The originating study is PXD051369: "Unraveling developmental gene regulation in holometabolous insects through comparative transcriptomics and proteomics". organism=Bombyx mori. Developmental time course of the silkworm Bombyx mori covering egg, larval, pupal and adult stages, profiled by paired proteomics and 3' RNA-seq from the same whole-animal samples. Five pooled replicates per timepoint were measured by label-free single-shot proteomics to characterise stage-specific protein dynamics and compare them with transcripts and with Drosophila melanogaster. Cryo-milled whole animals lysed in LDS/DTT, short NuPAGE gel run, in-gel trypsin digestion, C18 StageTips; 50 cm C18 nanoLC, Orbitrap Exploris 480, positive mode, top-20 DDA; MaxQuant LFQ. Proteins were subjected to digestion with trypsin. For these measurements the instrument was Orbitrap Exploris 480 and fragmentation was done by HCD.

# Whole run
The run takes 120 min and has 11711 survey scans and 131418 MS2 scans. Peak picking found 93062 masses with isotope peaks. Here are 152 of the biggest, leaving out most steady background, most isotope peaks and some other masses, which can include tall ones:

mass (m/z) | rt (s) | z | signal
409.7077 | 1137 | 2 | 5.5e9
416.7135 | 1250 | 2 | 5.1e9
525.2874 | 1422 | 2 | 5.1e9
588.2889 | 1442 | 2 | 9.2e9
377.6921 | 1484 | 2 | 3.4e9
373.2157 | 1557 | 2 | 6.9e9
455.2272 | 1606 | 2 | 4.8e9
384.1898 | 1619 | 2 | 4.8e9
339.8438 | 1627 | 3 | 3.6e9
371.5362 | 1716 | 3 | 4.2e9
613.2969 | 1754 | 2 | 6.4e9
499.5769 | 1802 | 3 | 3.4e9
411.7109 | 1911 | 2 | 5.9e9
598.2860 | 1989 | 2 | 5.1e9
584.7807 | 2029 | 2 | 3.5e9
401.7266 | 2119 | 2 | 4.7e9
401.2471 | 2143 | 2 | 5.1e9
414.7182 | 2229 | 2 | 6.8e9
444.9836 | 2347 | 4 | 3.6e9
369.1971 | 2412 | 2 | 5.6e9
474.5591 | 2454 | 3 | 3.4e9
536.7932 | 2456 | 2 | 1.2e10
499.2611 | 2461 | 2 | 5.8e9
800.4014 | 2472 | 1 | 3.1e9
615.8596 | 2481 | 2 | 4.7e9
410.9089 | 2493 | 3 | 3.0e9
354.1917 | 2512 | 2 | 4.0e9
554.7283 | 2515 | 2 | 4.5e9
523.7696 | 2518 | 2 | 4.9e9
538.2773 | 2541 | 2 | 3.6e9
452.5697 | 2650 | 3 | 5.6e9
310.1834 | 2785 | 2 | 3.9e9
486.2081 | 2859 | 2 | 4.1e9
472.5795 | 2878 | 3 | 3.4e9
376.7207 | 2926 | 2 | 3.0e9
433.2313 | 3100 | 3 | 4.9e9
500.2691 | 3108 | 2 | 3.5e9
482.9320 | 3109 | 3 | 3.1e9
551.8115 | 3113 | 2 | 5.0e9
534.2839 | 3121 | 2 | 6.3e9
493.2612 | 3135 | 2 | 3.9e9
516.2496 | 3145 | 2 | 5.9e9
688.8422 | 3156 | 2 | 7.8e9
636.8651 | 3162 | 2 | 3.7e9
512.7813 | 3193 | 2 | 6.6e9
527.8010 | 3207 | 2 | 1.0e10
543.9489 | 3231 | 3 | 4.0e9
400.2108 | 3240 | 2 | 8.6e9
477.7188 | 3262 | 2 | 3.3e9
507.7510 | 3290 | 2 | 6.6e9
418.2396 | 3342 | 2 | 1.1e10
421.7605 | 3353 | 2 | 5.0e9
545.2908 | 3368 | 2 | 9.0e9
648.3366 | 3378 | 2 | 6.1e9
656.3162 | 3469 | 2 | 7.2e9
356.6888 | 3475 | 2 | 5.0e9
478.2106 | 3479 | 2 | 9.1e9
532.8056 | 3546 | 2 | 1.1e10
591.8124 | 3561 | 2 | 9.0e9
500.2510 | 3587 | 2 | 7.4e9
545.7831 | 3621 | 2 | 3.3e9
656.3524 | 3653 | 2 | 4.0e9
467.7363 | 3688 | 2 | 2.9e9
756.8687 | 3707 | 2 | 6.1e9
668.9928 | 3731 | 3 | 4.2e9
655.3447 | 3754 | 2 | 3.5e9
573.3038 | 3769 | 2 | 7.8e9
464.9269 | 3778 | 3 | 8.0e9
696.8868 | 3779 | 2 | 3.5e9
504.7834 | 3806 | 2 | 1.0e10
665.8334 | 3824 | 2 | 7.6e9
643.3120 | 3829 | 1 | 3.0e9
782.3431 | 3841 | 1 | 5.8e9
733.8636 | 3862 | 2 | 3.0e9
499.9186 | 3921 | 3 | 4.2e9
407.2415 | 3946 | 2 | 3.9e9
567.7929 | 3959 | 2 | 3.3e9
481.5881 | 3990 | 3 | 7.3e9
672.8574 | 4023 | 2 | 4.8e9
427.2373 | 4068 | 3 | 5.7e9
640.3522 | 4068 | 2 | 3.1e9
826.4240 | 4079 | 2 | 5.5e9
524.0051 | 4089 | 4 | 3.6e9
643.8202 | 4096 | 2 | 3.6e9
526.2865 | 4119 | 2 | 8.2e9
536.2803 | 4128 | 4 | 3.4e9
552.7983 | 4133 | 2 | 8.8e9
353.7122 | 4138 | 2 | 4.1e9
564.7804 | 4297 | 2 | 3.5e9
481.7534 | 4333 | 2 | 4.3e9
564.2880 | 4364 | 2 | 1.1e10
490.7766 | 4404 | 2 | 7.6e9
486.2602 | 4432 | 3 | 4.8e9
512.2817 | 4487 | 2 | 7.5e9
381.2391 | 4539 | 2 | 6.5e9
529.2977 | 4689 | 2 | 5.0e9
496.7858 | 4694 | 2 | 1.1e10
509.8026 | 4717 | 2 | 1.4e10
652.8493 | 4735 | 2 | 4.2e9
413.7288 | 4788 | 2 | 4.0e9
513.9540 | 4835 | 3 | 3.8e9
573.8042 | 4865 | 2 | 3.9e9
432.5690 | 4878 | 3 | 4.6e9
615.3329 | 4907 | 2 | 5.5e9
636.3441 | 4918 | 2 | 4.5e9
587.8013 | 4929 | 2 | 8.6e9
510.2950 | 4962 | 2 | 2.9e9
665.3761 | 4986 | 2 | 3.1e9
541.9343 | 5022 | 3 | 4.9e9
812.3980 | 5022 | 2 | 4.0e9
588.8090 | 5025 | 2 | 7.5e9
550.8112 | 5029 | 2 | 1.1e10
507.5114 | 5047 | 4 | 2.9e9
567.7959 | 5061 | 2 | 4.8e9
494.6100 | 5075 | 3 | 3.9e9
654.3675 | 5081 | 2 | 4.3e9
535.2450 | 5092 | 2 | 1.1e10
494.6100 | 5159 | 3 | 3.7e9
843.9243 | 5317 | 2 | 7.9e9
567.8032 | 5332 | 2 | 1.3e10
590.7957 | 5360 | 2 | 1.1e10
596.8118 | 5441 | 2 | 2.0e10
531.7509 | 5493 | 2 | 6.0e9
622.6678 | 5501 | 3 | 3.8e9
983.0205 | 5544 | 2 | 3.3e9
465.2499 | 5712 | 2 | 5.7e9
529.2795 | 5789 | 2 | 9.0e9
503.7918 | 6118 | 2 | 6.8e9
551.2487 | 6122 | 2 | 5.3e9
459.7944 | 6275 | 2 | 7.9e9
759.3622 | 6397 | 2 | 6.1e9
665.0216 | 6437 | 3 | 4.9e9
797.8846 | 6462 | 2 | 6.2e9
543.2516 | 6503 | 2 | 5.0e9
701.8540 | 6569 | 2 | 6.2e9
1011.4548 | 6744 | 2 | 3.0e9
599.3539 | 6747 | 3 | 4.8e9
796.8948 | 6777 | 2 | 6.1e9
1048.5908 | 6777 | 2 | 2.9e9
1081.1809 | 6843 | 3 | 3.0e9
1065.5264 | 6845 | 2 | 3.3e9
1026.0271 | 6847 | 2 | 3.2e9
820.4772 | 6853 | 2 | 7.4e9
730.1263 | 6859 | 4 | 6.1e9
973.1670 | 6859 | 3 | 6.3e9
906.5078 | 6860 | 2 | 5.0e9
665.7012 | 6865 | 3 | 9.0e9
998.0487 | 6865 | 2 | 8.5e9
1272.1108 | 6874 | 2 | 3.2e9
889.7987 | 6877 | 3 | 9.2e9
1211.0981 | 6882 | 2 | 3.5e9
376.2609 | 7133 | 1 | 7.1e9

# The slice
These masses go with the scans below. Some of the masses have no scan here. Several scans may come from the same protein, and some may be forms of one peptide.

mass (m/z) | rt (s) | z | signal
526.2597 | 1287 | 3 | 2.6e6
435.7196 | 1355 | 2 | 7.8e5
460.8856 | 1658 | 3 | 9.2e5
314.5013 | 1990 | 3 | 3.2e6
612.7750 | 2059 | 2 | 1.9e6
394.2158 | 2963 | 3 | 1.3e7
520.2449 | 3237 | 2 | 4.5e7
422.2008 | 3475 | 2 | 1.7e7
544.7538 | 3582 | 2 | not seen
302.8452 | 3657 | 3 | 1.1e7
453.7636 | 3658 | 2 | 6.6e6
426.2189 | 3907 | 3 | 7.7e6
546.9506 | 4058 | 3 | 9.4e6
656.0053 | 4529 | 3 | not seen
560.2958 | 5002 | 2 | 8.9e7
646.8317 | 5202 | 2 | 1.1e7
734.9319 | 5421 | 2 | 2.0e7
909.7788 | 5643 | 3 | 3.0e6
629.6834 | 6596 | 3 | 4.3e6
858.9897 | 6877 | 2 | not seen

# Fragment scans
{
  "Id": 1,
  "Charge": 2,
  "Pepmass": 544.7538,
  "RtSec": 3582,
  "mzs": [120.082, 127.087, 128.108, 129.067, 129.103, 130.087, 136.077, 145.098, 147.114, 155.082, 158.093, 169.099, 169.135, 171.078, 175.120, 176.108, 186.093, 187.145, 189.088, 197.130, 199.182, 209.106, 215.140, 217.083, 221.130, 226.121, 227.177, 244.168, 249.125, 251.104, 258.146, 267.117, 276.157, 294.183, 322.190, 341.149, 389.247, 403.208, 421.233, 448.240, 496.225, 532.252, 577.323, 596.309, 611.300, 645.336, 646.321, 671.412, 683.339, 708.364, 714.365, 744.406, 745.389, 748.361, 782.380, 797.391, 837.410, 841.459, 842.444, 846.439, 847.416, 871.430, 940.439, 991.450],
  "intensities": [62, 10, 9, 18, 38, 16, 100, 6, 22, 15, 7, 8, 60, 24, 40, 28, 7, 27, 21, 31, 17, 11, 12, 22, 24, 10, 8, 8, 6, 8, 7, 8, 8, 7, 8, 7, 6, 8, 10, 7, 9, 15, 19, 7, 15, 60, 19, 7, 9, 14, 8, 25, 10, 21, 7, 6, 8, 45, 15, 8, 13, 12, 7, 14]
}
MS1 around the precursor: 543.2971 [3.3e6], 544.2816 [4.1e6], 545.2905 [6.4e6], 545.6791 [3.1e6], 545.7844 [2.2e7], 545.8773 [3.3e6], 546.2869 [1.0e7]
Fragment annotation: no assignments
Interpretation: not identified

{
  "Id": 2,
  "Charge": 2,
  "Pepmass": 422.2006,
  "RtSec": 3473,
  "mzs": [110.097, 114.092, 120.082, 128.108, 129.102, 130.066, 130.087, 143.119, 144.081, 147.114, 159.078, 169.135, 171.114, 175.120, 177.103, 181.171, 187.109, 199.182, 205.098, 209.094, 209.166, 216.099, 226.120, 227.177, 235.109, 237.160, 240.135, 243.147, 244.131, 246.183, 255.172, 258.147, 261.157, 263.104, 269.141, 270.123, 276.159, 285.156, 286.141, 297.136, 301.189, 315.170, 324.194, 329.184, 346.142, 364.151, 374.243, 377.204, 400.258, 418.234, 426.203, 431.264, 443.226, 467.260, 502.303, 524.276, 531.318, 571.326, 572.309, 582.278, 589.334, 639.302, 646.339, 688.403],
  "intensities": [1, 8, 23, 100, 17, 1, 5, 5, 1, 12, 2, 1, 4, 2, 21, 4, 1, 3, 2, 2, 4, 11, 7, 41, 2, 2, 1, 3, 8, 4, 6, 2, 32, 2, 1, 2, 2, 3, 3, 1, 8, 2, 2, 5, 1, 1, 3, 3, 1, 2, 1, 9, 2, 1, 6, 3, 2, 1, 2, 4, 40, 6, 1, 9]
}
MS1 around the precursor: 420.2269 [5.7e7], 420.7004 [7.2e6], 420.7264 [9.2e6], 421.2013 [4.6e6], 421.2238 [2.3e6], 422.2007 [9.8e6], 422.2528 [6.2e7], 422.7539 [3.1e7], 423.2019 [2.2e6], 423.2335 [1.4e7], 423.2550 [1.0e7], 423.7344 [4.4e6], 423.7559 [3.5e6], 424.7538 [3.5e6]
Fragment annotation: y1 147.114 | y2 276.159 | y3 377.204 | y4 524.276 | y5 639.302 | b2 205.098 | y1-H2O 129.102 | y1-NH3 130.087 | y2-H2O 258.147 | a2 177.103 | immonium F 120.082
Interpretation: GFDFTEK
Estimated confidence: 98%
Source protein: Protein lifeguard 1 (692817, A0A8R2HNU2)

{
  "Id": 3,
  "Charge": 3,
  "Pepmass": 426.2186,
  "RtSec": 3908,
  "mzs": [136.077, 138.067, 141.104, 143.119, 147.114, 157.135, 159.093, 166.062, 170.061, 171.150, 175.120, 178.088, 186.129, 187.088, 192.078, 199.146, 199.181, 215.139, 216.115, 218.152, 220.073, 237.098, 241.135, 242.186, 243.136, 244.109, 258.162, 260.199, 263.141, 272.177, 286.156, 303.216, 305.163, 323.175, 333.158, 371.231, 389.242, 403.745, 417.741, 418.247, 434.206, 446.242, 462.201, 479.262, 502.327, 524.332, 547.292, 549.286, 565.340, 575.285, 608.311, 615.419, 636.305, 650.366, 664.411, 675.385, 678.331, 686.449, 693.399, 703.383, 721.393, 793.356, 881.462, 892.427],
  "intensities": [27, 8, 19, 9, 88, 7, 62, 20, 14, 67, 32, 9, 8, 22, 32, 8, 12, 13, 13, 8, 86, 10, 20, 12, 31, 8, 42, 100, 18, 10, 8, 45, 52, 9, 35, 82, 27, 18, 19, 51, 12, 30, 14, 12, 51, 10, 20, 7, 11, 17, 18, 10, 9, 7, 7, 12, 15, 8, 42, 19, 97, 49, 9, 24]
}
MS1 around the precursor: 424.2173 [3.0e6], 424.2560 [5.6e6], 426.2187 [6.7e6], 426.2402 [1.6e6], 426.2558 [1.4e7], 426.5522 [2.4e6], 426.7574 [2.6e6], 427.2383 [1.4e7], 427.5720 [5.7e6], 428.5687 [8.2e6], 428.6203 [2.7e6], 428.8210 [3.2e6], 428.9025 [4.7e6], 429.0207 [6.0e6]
Fragment annotation: y1 175.120 | y2 303.216 | y3 418.247 | y4 549.286 | y5 678.331 | y6 793.356 | y7 892.427 | b2 199.146 | a2 171.150 | immonium W 159.093
Interpretation: VVWVDEMDKR
Estimated confidence: 99%
Source protein: RNA helicase (A0A8R2ALD0)

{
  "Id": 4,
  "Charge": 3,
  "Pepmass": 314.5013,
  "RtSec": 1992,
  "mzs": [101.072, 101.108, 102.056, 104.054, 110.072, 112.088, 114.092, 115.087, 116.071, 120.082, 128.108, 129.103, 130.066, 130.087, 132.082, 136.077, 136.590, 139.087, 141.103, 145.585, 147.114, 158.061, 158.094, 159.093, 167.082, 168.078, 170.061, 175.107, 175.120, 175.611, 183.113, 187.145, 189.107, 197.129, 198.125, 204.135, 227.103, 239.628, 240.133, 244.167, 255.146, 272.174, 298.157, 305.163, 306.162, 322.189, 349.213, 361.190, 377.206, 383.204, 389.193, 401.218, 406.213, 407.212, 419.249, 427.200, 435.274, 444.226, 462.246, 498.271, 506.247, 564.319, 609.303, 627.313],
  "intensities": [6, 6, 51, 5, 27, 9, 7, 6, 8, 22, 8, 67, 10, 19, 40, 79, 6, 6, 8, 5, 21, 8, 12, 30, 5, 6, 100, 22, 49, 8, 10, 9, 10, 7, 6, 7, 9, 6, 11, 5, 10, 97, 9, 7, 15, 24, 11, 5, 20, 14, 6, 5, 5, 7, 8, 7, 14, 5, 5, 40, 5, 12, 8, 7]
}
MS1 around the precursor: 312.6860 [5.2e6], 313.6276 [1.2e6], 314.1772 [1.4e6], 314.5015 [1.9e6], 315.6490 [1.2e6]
Fragment annotation: y1 175.120 | y2 272.174 | y2²⁺ 136.590 | y3 401.218 | y4 498.271 | y5 627.313 | b2²⁺ 158.094 | b3 444.226 | y2-NH3 255.146 | y3-H2O 383.204 | y5-H2O 609.303 | b2-NH3 298.157 | b3-NH3 427.200 | immonium K 101.108 | immonium E 102.056 | immonium R-NH3 112.088 | immonium W 159.093
Interpretation: WKEPEPR
Estimated confidence: 99%
Source protein: RNA helicase (A0A8R2ALD0)

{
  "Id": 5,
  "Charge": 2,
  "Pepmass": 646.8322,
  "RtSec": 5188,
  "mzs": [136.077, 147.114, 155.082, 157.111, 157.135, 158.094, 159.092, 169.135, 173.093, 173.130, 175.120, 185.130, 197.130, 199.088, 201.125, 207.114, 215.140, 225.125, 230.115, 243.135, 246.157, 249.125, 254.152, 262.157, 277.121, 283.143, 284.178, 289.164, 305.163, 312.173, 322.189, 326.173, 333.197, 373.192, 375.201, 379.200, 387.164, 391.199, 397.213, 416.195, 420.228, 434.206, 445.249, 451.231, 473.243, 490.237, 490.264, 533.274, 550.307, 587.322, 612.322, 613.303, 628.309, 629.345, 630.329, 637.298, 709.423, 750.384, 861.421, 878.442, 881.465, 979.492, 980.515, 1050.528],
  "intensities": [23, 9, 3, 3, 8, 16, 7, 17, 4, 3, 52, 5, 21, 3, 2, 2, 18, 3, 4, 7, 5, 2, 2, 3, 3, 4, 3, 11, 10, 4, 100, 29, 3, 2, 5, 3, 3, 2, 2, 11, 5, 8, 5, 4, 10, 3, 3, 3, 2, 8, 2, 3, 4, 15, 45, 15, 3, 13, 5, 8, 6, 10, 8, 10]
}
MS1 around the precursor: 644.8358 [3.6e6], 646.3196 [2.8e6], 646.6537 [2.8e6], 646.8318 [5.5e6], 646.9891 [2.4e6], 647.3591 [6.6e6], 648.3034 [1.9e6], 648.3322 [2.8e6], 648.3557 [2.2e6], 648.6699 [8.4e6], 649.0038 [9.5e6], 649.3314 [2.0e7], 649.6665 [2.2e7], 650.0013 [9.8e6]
Fragment annotation: y1 175.120 | y2 246.157 | y3 375.201 | y5 637.298 | y6 750.384 | y7 878.442 | y8 979.492 | y9 1050.528 | b2 243.135 | y1-H2O 157.111 | y1-NH3 158.094 | y7-NH3 861.421 | b2-H2O 225.125 | b4-H2O 397.213 | a2 215.140
Interpretation: ELATQIFDEAR
Estimated confidence: 99%
Source protein: RNA helicase (A0A8R2ALD0)

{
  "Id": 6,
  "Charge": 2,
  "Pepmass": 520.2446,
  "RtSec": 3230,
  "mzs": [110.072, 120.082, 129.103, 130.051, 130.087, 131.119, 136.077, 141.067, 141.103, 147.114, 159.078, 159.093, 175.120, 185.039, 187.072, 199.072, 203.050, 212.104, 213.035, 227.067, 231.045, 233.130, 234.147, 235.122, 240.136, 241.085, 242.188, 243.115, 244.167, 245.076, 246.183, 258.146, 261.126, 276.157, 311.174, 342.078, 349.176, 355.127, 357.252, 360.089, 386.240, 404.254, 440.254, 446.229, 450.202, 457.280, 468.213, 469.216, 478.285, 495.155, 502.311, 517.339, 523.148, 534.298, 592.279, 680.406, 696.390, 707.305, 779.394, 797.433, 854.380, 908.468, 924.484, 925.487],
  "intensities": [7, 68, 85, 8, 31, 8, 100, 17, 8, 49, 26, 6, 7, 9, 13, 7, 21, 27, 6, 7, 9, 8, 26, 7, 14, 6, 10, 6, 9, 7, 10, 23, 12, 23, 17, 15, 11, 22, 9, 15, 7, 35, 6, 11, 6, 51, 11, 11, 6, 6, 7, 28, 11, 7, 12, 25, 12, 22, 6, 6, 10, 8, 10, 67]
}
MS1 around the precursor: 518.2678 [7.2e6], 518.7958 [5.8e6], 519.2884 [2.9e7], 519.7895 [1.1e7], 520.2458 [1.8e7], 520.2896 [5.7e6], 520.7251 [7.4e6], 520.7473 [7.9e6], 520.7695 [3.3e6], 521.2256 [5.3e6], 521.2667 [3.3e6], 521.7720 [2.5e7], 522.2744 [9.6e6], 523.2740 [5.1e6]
Fragment annotation: y1 147.114 | y2 234.147 | y3 349.176 | y4 446.229 | y1-H2O 129.103 | y1-NH3 130.087 | a2 141.103 | immonium F 120.082 | immonium Y 136.077
Interpretation: APFYDPDSK
Estimated confidence: 40%
Source protein: Spondin-1 (A0A8R2ALG5), if the peptide is right

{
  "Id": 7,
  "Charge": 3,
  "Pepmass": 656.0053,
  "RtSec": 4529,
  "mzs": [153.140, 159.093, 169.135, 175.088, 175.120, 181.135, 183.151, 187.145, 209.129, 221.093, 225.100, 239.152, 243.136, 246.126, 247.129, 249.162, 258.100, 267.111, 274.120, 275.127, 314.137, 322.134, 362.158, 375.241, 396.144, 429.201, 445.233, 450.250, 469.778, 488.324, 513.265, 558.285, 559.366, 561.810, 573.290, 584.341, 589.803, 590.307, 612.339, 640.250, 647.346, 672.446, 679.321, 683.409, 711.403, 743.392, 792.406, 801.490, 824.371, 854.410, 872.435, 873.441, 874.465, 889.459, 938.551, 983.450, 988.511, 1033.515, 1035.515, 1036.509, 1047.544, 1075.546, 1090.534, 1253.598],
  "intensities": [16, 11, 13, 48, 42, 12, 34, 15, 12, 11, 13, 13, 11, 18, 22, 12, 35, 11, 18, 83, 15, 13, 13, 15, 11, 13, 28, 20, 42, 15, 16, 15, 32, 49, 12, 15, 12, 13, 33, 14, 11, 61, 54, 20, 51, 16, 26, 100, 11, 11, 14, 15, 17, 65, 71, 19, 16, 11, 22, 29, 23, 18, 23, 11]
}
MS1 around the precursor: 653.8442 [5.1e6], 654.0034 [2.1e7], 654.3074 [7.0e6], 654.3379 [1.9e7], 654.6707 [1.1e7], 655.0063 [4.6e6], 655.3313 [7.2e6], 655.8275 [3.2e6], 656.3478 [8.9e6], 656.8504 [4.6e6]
Fragment annotation: y1 175.120 | y3 450.250 | y5 679.321 | y6 792.406 | y7 889.459 | y7²⁺ 445.233 | y9 1033.515 | y10 1090.534 | y11 1253.598 | b4 513.265 | b5 612.339 | b6 711.403 | b7 874.465 | b9 988.511 | b10 1075.546 | y7-NH3 872.435 | b2-NH3 239.152 | a5 584.341 | a6 683.409 | a10 1047.544 | y7-NH3 isotope 873.441
Interpretation: VRPC(+57.02)VVYGGSPINDQFR at M+2
Estimated confidence: 99%
Source protein: RNA helicase (A0A8R2ALD0)

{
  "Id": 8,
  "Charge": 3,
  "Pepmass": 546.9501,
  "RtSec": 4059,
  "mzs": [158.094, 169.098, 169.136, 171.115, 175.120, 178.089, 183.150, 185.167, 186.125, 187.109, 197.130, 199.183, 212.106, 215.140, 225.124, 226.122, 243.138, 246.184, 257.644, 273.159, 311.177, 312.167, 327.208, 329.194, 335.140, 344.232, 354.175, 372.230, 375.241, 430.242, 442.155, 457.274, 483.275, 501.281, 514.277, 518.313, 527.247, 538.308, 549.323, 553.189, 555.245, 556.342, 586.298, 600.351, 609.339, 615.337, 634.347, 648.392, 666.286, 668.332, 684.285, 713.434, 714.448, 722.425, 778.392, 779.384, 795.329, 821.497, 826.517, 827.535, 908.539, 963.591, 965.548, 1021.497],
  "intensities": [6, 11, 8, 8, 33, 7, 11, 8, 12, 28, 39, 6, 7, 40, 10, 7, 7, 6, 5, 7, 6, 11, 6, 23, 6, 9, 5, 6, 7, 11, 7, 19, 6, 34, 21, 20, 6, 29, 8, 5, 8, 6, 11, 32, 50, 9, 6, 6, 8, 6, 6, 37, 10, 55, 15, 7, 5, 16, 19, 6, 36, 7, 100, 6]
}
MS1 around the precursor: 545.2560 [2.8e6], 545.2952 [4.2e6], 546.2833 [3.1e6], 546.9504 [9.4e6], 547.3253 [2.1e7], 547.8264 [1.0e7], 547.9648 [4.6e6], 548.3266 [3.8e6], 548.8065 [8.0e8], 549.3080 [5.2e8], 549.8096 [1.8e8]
Fragment annotation: y1 175.120 | y3 329.194 | y4 430.242 | y5 501.281 | y6 600.351 | y7 713.434 | y8 826.517 | y9 963.591 | y12²⁺ 634.347 | b2 243.138 | y1-NH3 158.094 | y3-NH3 312.167 | y5-H2O 483.275 | b2-H2O 225.124 | b3-H2O 354.175 | b9-H2O 1021.497 | a2 215.140 | SGC(+57.02)H internal 442.155
Interpretation: ELESGC(+57.02)HLLVATPGR
Estimated confidence: 99%
Source protein: RNA helicase (A0A8R2ALD0)

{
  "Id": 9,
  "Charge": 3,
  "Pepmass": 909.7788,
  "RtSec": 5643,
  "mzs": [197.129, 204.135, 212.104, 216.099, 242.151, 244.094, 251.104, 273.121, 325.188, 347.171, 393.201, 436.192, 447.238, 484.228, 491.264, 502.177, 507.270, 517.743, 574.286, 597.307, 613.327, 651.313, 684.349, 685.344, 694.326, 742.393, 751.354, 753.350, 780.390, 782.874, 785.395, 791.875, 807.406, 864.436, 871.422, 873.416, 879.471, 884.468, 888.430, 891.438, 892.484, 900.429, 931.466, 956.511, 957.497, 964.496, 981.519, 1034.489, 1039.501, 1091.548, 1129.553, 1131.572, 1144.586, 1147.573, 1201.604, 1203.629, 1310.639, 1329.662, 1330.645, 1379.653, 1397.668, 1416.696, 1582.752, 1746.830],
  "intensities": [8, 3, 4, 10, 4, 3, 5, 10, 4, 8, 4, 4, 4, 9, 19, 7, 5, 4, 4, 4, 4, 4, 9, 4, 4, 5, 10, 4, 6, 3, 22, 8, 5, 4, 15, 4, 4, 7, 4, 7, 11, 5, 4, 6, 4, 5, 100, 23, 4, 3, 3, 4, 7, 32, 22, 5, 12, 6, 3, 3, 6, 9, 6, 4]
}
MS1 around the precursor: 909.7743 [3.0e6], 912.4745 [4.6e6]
Fragment annotation: y3 347.171 | y4 484.228 | y5 597.307 | y6 684.349 | y7 785.395 | y7²⁺ 393.201 | y8 884.468 | y9 981.519 | y9²⁺ 491.264 | y10 1144.586 | y11 1201.604 | y12 1329.662 | y13 1416.696 | b6 613.327 | b8 871.422 | b9 1034.489 | b9²⁺ 517.743 | b10 1147.573 | b10²⁺ 574.286 | b11 1310.639 | b12 1397.668 | b14 1582.752 | b14²⁺ 791.875 | b15²⁺ 873.416 | y2-NH3 273.121 | y9-NH3 964.496 | b10-H2O 1129.553 | b12-H2O 1379.653 | b14-H2O²⁺ 782.874 | PV internal 197.129 | SQ internal 216.099 | QL internal 242.151 | DQ internal 244.094 | YS internal 251.104
Interpretation: KGADQLEEYLYSQGYPVTSIHGDR at M+1
Estimated confidence: 99%
Source protein: RNA helicase (A0A8R2ALD0)

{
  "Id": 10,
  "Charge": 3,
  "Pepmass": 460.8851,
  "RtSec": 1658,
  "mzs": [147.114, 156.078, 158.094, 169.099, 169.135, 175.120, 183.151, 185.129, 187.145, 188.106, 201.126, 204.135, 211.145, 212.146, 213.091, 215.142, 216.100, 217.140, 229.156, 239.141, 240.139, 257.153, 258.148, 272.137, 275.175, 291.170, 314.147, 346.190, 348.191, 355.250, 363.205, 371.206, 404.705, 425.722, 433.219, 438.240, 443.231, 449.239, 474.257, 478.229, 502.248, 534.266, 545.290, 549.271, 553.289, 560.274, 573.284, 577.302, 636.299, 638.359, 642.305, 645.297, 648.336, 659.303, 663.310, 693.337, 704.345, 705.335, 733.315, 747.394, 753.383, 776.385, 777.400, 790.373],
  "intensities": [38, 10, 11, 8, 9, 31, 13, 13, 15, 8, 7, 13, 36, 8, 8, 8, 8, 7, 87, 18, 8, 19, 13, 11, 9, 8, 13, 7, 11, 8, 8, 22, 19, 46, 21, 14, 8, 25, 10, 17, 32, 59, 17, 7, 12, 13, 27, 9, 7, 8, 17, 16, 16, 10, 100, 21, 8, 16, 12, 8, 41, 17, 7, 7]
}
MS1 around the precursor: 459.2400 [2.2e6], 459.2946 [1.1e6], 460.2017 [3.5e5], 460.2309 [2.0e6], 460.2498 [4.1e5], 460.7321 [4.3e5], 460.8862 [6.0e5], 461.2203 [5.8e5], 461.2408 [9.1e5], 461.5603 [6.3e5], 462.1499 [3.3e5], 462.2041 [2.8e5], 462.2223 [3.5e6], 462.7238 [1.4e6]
Fragment annotation: y1 147.114 | y2 204.135 | y3 291.170 | y4 348.191 | y5 449.239 | y6 577.302 | y7 648.336 | b2 272.137 | b3 371.206 | b4 502.248 | b5 573.284 | b6 733.315 | y6-NH3 560.274 | a5 545.290
Interpretation: RDVMAC(+57.02)AQTGSGK
Estimated confidence: 99%
Source protein: RNA helicase (A0A8R2ALD0)

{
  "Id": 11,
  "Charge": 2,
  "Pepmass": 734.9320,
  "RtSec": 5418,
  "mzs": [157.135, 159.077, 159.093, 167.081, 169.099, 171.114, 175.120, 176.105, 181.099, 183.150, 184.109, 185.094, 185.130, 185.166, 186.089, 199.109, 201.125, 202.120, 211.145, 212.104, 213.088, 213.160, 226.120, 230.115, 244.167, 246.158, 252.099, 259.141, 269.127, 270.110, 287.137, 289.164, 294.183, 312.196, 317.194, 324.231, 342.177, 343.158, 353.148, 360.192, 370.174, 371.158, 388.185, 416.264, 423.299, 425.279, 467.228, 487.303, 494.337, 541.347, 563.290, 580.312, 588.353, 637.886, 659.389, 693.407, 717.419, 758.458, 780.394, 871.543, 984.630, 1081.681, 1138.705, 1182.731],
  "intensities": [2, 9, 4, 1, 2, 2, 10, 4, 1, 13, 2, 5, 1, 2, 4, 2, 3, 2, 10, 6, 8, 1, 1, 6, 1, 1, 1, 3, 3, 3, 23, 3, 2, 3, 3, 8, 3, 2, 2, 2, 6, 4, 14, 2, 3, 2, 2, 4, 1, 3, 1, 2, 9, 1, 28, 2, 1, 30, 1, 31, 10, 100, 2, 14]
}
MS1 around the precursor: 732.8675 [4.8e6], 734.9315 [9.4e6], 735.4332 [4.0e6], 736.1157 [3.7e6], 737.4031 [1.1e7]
Fragment annotation: y1 175.120 | y2 246.158 | y3 317.194 | y4 416.264 | y5 487.303 | y6 588.353 | y7 659.389 | y8 758.458 | y9 871.543 | y10 984.630 | y11 1081.681 | y11²⁺ 541.347 | y12 1182.731 | b2 159.077 | b3 287.137 | b4 388.185 | b3-H2O 269.127 | b3-NH3 270.110 | b4-H2O 370.174 | b4-NH3 371.158 | b5-H2O 467.228 | b6-H2O 580.312 | a3 259.141 | a4 360.192 | VA internal 171.114 | TP-H2O internal 181.099 | PI-CO internal 183.150 | LV-CO internal 185.166 | GQ internal 186.089 | TP internal 199.109 | QT-CO internal 202.120 | PI internal 211.145 | QT-H2O internal 212.104 | LV internal 213.160 | QT internal 230.115 | TPI-H2O internal 294.183 | TPI internal 312.196 | PIL internal 324.231 | PILV internal 423.299 | TPIL internal 425.279 | PILVA internal 494.337
Interpretation: TGQTPILVATAVAAR
Estimated confidence: 99%
Source protein: RNA helicase (A0A8R2ALD0)

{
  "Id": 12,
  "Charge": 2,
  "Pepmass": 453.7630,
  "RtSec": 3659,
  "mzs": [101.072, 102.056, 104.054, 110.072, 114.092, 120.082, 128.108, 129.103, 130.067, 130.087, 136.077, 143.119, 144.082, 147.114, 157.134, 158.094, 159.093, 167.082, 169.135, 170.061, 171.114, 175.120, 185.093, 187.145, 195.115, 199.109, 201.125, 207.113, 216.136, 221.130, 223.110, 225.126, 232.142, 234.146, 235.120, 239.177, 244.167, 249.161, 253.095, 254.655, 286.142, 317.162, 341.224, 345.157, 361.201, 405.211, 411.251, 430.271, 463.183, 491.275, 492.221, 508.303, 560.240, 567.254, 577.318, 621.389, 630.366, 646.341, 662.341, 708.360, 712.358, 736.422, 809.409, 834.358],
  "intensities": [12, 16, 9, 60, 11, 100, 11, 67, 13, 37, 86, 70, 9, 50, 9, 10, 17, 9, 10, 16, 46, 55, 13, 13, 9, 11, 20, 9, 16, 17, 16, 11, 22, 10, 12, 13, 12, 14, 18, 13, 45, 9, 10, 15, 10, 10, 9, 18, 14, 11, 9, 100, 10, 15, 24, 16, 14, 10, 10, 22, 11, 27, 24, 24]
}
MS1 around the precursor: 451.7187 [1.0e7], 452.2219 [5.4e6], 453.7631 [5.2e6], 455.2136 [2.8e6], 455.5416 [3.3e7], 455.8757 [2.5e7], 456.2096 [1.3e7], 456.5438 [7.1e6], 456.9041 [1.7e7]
Fragment annotation: y1 175.120 | y3 411.251 | y4 508.303 | y4²⁺ 254.655 | y5 621.389 | y6 736.422 | b2 171.114 | b3 286.142 | y1-NH3 158.094 | y4-NH3 491.275 | a2 143.119 | immonium H 110.072
Interpretation: GLDIPHVR
Estimated confidence: 99%
Source protein: RNA helicase (A0A8R2ALD0)

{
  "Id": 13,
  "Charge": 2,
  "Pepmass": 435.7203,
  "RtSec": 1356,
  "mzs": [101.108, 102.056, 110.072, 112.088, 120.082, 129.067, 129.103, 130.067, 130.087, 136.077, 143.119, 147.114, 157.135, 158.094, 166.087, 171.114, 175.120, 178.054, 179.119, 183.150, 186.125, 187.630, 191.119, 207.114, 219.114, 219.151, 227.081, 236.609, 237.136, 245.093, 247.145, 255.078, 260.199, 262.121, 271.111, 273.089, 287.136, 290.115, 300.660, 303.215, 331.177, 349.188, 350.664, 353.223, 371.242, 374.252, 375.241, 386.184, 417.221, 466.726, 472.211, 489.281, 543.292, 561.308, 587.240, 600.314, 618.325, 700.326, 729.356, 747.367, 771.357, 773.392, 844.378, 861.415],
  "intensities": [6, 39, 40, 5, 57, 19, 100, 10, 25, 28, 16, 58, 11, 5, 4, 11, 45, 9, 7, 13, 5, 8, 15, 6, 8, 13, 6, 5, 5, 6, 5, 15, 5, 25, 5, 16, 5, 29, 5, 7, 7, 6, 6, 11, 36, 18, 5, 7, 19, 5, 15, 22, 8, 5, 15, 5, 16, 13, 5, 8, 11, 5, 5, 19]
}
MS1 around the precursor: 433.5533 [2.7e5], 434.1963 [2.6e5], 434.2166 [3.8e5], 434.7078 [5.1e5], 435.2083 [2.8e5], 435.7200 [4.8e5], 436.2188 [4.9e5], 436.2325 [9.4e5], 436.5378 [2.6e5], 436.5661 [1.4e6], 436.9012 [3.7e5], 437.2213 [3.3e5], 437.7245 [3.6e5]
Fragment annotation: y1 175.120 | y3 472.211 | y4 587.240 | y5 700.326 | y5²⁺ 350.664 | y6 771.357 | y6²⁺ 386.184 | b2 171.114 | y1-NH3 158.094 | a2 143.119 | immonium H 110.072 | immonium R-NH3 112.088
Interpretation: VALDHC(+57.02)R
Estimated confidence: 99%
Source protein: RNA helicase (A0A8R2ALD0)
Probably mixed in: KVFANEEDAKR (3+), giving y2 303.215 | y3 374.252 | b3 375.241 | y4 489.281 | y5 618.325 | y6 747.367 | y7 861.415

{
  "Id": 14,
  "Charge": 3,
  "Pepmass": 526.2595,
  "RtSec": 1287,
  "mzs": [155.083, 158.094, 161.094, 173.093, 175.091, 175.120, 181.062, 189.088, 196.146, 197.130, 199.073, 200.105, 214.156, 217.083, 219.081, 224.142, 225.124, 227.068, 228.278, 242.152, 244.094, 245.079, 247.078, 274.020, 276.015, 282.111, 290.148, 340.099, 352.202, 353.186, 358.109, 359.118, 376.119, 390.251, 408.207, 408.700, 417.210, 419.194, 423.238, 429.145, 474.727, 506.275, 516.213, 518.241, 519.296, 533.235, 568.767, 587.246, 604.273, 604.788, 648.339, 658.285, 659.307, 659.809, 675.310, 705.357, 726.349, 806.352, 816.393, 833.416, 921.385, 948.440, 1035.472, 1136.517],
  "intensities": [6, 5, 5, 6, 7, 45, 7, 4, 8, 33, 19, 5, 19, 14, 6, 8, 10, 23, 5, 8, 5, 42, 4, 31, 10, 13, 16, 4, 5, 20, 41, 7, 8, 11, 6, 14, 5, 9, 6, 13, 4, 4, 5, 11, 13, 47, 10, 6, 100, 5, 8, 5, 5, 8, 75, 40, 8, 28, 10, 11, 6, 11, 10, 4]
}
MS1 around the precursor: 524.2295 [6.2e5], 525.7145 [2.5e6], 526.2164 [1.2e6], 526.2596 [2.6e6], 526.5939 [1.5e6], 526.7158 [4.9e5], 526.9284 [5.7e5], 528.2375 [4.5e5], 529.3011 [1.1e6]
Fragment annotation: y1 175.120 | y3 390.251 | y4 519.296 | y5 648.339 | y6 705.357 | y6²⁺ 353.186 | y7 833.416 | y7²⁺ 417.210 | y8 948.440 | y8²⁺ 474.727 | y9 1035.472 | y9²⁺ 518.241 | y10 1136.517 | y10²⁺ 568.767 | y11²⁺ 604.273 | b2 242.152 | y1-NH3 158.094 | y7-NH3 816.393 | y7-H2O²⁺ 408.207 | y7-NH3²⁺ 408.700 | y12-H2O²⁺ 659.307 | y12-NH3²⁺ 659.809 | b2-H2O 224.142 | b2-NH3 225.124 | b3-H2O 352.202 | b4-H2O 423.238 | b7-H2O 726.349 | a2 214.156 | AT-H2O internal 155.083 | TS-CO internal 161.094 | AT internal 173.093 | TS internal 189.088 | ES-H2O internal 199.073 | QA internal 200.105 | ES internal 217.083 | DQ internal 244.094
Interpretation: QLQATSDQGEESKR
Estimated confidence: 99%
Source protein: RNA helicase (A0A8R2ALD0)

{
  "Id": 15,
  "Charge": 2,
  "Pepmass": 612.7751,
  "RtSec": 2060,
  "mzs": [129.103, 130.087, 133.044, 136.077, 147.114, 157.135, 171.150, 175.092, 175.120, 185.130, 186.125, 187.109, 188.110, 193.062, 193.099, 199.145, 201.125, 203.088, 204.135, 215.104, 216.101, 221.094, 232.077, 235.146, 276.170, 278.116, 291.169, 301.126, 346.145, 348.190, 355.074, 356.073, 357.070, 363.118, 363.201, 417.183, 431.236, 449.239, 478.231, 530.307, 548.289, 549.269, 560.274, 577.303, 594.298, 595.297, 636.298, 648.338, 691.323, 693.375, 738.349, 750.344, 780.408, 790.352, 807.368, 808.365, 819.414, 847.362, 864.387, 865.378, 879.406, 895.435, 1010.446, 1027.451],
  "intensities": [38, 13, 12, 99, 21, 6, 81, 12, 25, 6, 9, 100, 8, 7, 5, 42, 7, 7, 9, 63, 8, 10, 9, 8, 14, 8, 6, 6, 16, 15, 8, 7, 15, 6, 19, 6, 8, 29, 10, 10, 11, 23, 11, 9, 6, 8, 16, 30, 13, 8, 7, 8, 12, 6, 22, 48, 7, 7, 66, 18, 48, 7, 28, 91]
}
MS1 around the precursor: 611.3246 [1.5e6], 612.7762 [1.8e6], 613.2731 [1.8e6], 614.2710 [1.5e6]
Against scan 10, the neutral mass is about 156.10 Da lighter. Shared peaks include scan 10's y1, y2, y3, y4, y5, y6 and y7. Shifted by that mass: scan 10's b3 to 215.104 (b2 here), b4 to 346.145 (b3 here), b5 to 417.183 (b4 here).
Fragment annotation: y1 147.114 | y2 204.135 | y3 291.169 | y4 348.190 | y5 449.239 | y6 577.303 | y7 648.338 | y8 808.365 | y9 879.406 | y10 1010.446 | b2 215.104 | b3 346.145 | b4 417.183 | y1-H2O 129.103 | y1-NH3 130.087 | y2-H2O 186.125 | y6-NH3 560.274 | y8-H2O 790.352 | a2 187.109 | MAC(+57.02) internal 363.118 | immonium C(cam) 133.044
Interpretation: DVMAC(+57.02)AQTGSGK
Estimated confidence: 99%
Source protein: RNA helicase (A0A8R2ALD0)
Probably mixed in: VVYGGNSADSTR (2+), giving y1 175.120 | b2 199.145 | y2 276.170 | y3 363.201 | y4 478.231 | y5 549.269 | y6 636.298 | y7 750.344 | y8 807.368 | y9 864.387 | y10 1027.451

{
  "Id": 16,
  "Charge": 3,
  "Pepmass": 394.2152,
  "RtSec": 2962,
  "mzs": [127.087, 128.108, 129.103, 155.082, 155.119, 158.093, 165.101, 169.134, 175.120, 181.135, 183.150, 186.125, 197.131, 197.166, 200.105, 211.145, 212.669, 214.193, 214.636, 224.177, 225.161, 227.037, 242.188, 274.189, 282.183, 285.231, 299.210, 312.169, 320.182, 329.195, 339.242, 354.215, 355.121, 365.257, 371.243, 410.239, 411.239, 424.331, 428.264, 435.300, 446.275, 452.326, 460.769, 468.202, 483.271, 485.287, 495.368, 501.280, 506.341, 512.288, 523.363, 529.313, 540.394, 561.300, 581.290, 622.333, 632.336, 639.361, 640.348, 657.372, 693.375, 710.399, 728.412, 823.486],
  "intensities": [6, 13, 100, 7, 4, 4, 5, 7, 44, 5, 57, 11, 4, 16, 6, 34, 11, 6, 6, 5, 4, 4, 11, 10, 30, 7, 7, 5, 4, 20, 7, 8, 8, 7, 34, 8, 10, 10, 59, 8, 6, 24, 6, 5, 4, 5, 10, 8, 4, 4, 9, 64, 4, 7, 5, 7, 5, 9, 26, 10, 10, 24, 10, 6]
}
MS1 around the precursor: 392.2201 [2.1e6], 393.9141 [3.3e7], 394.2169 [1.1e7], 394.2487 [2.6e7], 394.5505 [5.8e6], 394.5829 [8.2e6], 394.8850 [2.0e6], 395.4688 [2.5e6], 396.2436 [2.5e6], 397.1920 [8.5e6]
Fragment annotation: y1 175.120 | y3 329.195 | y3²⁺ 165.101 | y5 501.280 | b3 355.121 | b4 468.202 | b5 581.290 | y1-NH3 158.093 | y3-NH3 312.169 | y5-H2O 483.271
Interpretation: GC(+57.02)HILVATPGR
Estimated confidence: 45%
Other contenders: GC(+57.02)HLLVATPGR, 45%
The sequence fits with Ile and with Leu.
Source protein: RNA helicase (A0A8R2ALD0)
Probably mixed in: KIPIAQTGPVR (3+), giving b2 242.188 | y2 274.189 | b3 339.242 | y3 371.243 | y4 428.264 | b4 452.326 | b5 523.363 | y5 529.313 | y6 657.372 | y7 728.412

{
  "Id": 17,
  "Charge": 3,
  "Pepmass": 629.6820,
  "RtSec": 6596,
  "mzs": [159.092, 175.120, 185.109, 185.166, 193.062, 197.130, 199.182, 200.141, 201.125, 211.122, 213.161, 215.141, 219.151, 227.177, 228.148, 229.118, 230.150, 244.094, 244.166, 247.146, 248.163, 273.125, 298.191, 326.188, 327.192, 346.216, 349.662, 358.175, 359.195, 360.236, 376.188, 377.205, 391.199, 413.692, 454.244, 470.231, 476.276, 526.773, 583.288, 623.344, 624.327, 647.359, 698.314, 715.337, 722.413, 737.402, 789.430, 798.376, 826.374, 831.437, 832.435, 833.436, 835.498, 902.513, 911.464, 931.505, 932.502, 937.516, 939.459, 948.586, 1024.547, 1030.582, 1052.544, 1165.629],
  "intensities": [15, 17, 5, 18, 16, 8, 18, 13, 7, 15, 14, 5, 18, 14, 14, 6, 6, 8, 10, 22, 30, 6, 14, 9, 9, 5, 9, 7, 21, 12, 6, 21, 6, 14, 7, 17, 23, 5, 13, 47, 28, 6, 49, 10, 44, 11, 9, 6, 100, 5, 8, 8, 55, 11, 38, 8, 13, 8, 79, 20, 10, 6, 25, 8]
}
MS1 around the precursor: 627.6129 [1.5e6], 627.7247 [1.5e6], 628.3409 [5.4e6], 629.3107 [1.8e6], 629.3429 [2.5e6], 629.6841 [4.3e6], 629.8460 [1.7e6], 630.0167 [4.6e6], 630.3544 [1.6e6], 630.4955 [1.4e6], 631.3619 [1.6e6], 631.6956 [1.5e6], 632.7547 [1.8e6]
Fragment annotation: y2 248.163 | y3 377.205 | y4 476.276 | y5 623.344 | y6 722.413 | y7 835.498 | y8 948.586 | b2 228.148 | b4 454.244 | b5 583.288 | b6 698.314 | b6²⁺ 349.662 | b7 826.374 | b7²⁺ 413.692 | b8 939.459 | b8²⁺ 470.231 | b9 1052.544 | b9²⁺ 526.773 | b10 1165.629 | y2-H2O 230.150 | y3-H2O 359.195 | b2-NH3 211.122 | a7 798.376 | a8 911.464 | a9 1024.547 | LV-CO internal 185.166 | LI-CO internal 199.182 | VE-CO internal 201.125 | LV internal 213.161 | VF-CO internal 219.151 | LI internal 227.177 | VE internal 229.118 | DQ internal 244.094 | VF internal 247.146 | VFV internal 346.216 | FVE internal 376.188
Interpretation: ARPEEDQLILVFVETK
Estimated confidence: 99%
Source protein: RNA helicase (A0A8R2ALD0)

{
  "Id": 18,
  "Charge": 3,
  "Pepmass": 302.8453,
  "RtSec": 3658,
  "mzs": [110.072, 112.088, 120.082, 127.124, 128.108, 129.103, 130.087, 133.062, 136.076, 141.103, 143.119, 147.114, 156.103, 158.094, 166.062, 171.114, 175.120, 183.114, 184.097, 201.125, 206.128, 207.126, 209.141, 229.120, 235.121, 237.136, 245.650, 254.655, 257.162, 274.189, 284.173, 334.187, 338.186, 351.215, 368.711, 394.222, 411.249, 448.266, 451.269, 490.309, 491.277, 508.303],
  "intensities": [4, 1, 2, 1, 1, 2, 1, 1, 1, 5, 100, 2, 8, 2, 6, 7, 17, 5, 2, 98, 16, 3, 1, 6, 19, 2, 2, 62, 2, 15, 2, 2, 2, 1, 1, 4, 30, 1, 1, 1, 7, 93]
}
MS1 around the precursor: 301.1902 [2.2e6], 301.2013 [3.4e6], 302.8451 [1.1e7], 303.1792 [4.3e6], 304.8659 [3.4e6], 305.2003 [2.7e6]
Same neutral mass as scan 12, in a different charge state and at about the same time. Shared peaks include scan 12's b2, y1, y3, y4 and y4²⁺.
Fragment annotation: y1 175.120 | y2 274.189 | y3 411.249 | y3²⁺ 206.128 | y4 508.303 | y4²⁺ 254.655 | y6²⁺ 368.711 | b2 171.114 | y1-NH3 158.094 | y2-NH3 257.162 | y3-NH3 394.222 | y4-NH3 491.277 | a2 143.119 | LD-CO internal 201.125 | PH-CO internal 207.126 | HV-CO internal 209.141 | LD internal 229.120 | PH internal 235.121 | HV internal 237.136 | PHV internal 334.187 | immonium H 110.072 | immonium R-NH3 112.088
Interpretation: GLDIPHVR
Estimated confidence: 99%
Source protein: RNA helicase (A0A8R2ALD0)

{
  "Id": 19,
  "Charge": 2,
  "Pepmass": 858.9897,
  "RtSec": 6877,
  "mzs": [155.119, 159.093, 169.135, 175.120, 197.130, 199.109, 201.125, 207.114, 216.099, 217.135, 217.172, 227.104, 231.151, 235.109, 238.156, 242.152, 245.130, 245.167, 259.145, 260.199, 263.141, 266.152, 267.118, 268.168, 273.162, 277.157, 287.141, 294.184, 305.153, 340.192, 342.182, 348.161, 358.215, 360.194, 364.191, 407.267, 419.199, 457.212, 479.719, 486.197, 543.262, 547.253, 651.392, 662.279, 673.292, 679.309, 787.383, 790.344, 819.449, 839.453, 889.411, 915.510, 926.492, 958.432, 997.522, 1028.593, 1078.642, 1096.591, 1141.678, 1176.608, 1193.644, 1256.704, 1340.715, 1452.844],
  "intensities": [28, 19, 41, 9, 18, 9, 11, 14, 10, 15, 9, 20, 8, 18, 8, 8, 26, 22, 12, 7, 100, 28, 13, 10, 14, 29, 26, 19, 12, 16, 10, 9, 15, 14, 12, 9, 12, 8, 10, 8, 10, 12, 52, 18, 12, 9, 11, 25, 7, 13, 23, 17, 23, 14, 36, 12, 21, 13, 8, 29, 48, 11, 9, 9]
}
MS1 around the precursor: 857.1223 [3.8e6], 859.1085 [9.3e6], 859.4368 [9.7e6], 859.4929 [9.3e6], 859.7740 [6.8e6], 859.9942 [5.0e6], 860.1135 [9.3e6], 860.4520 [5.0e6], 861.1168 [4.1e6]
Fragment annotation: y1 175.120 | y8 915.510 | y9 1028.593 | y10 1141.678 | y11 1256.704 | b2 235.109 | a2 207.114
Interpretation: SFLLDLLNASNLLQR
Estimated confidence: 90%
Source protein: RNA helicase (A0A8R2ALD0)

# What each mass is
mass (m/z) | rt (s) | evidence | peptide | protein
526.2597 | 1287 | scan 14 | QLQATSDQGEESKR | RNA helicase (A0A8R2ALD0)
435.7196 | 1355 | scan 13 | VALDHC(+57.02)R | RNA helicase (A0A8R2ALD0)
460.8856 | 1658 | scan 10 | RDVMAC(+57.02)AQTGSGK | RNA helicase (A0A8R2ALD0)
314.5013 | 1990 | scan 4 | WKEPEPR | RNA helicase (A0A8R2ALD0)
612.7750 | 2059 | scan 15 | DVMAC(+57.02)AQTGSGK | RNA helicase (A0A8R2ALD0)
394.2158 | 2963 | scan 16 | GC(+57.02)HILVATPGR (I or L uncertain) | RNA helicase (A0A8R2ALD0)
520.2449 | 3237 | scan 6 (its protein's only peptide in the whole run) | APFYDPDSK (only a guess) | Spondin-1 (A0A8R2ALG5), if the peptide is right (rests on one peptide)
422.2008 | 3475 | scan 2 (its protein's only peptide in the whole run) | GFDFTEK | Protein lifeguard 1 (A0A8R2HNU2) (rests on one peptide)
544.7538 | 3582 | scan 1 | unassigned | -
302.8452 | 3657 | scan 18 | GLDIPHVR | RNA helicase (A0A8R2ALD0)
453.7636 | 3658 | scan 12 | GLDIPHVR | RNA helicase (A0A8R2ALD0)
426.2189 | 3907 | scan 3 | VVWVDEMDKR | RNA helicase (A0A8R2ALD0)
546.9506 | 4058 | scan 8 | ELESGC(+57.02)HLLVATPGR | RNA helicase (A0A8R2ALD0)
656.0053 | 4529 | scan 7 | VRPC(+57.02)VVYGGSPINDQFR at M+2 | RNA helicase (A0A8R2ALD0)
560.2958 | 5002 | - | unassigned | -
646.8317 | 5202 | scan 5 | ELATQIFDEAR | RNA helicase (A0A8R2ALD0)
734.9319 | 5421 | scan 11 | TGQTPILVATAVAAR | RNA helicase (A0A8R2ALD0)
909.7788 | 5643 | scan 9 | KGADQLEEYLYSQGYPVTSIHGDR at M+1 | RNA helicase (A0A8R2ALD0)
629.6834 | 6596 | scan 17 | ARPEEDQLILVFVETK | RNA helicase (A0A8R2ALD0)
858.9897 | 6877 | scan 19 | SFLLDLLNASNLLQR | RNA helicase (A0A8R2ALD0)

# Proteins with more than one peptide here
- Scans 3, 4, 5, 7, 8, 9, 10, 11, 12, 13, 14, 15, 16, 17, 18 and 19: 15 peptides of RNA helicase (A0A8R2ALD0). These scans cover residues 40-53, 158-164, 272-284, 325-335, 343-374, 384-390, 467-531 and 545-567 of its 714 residues.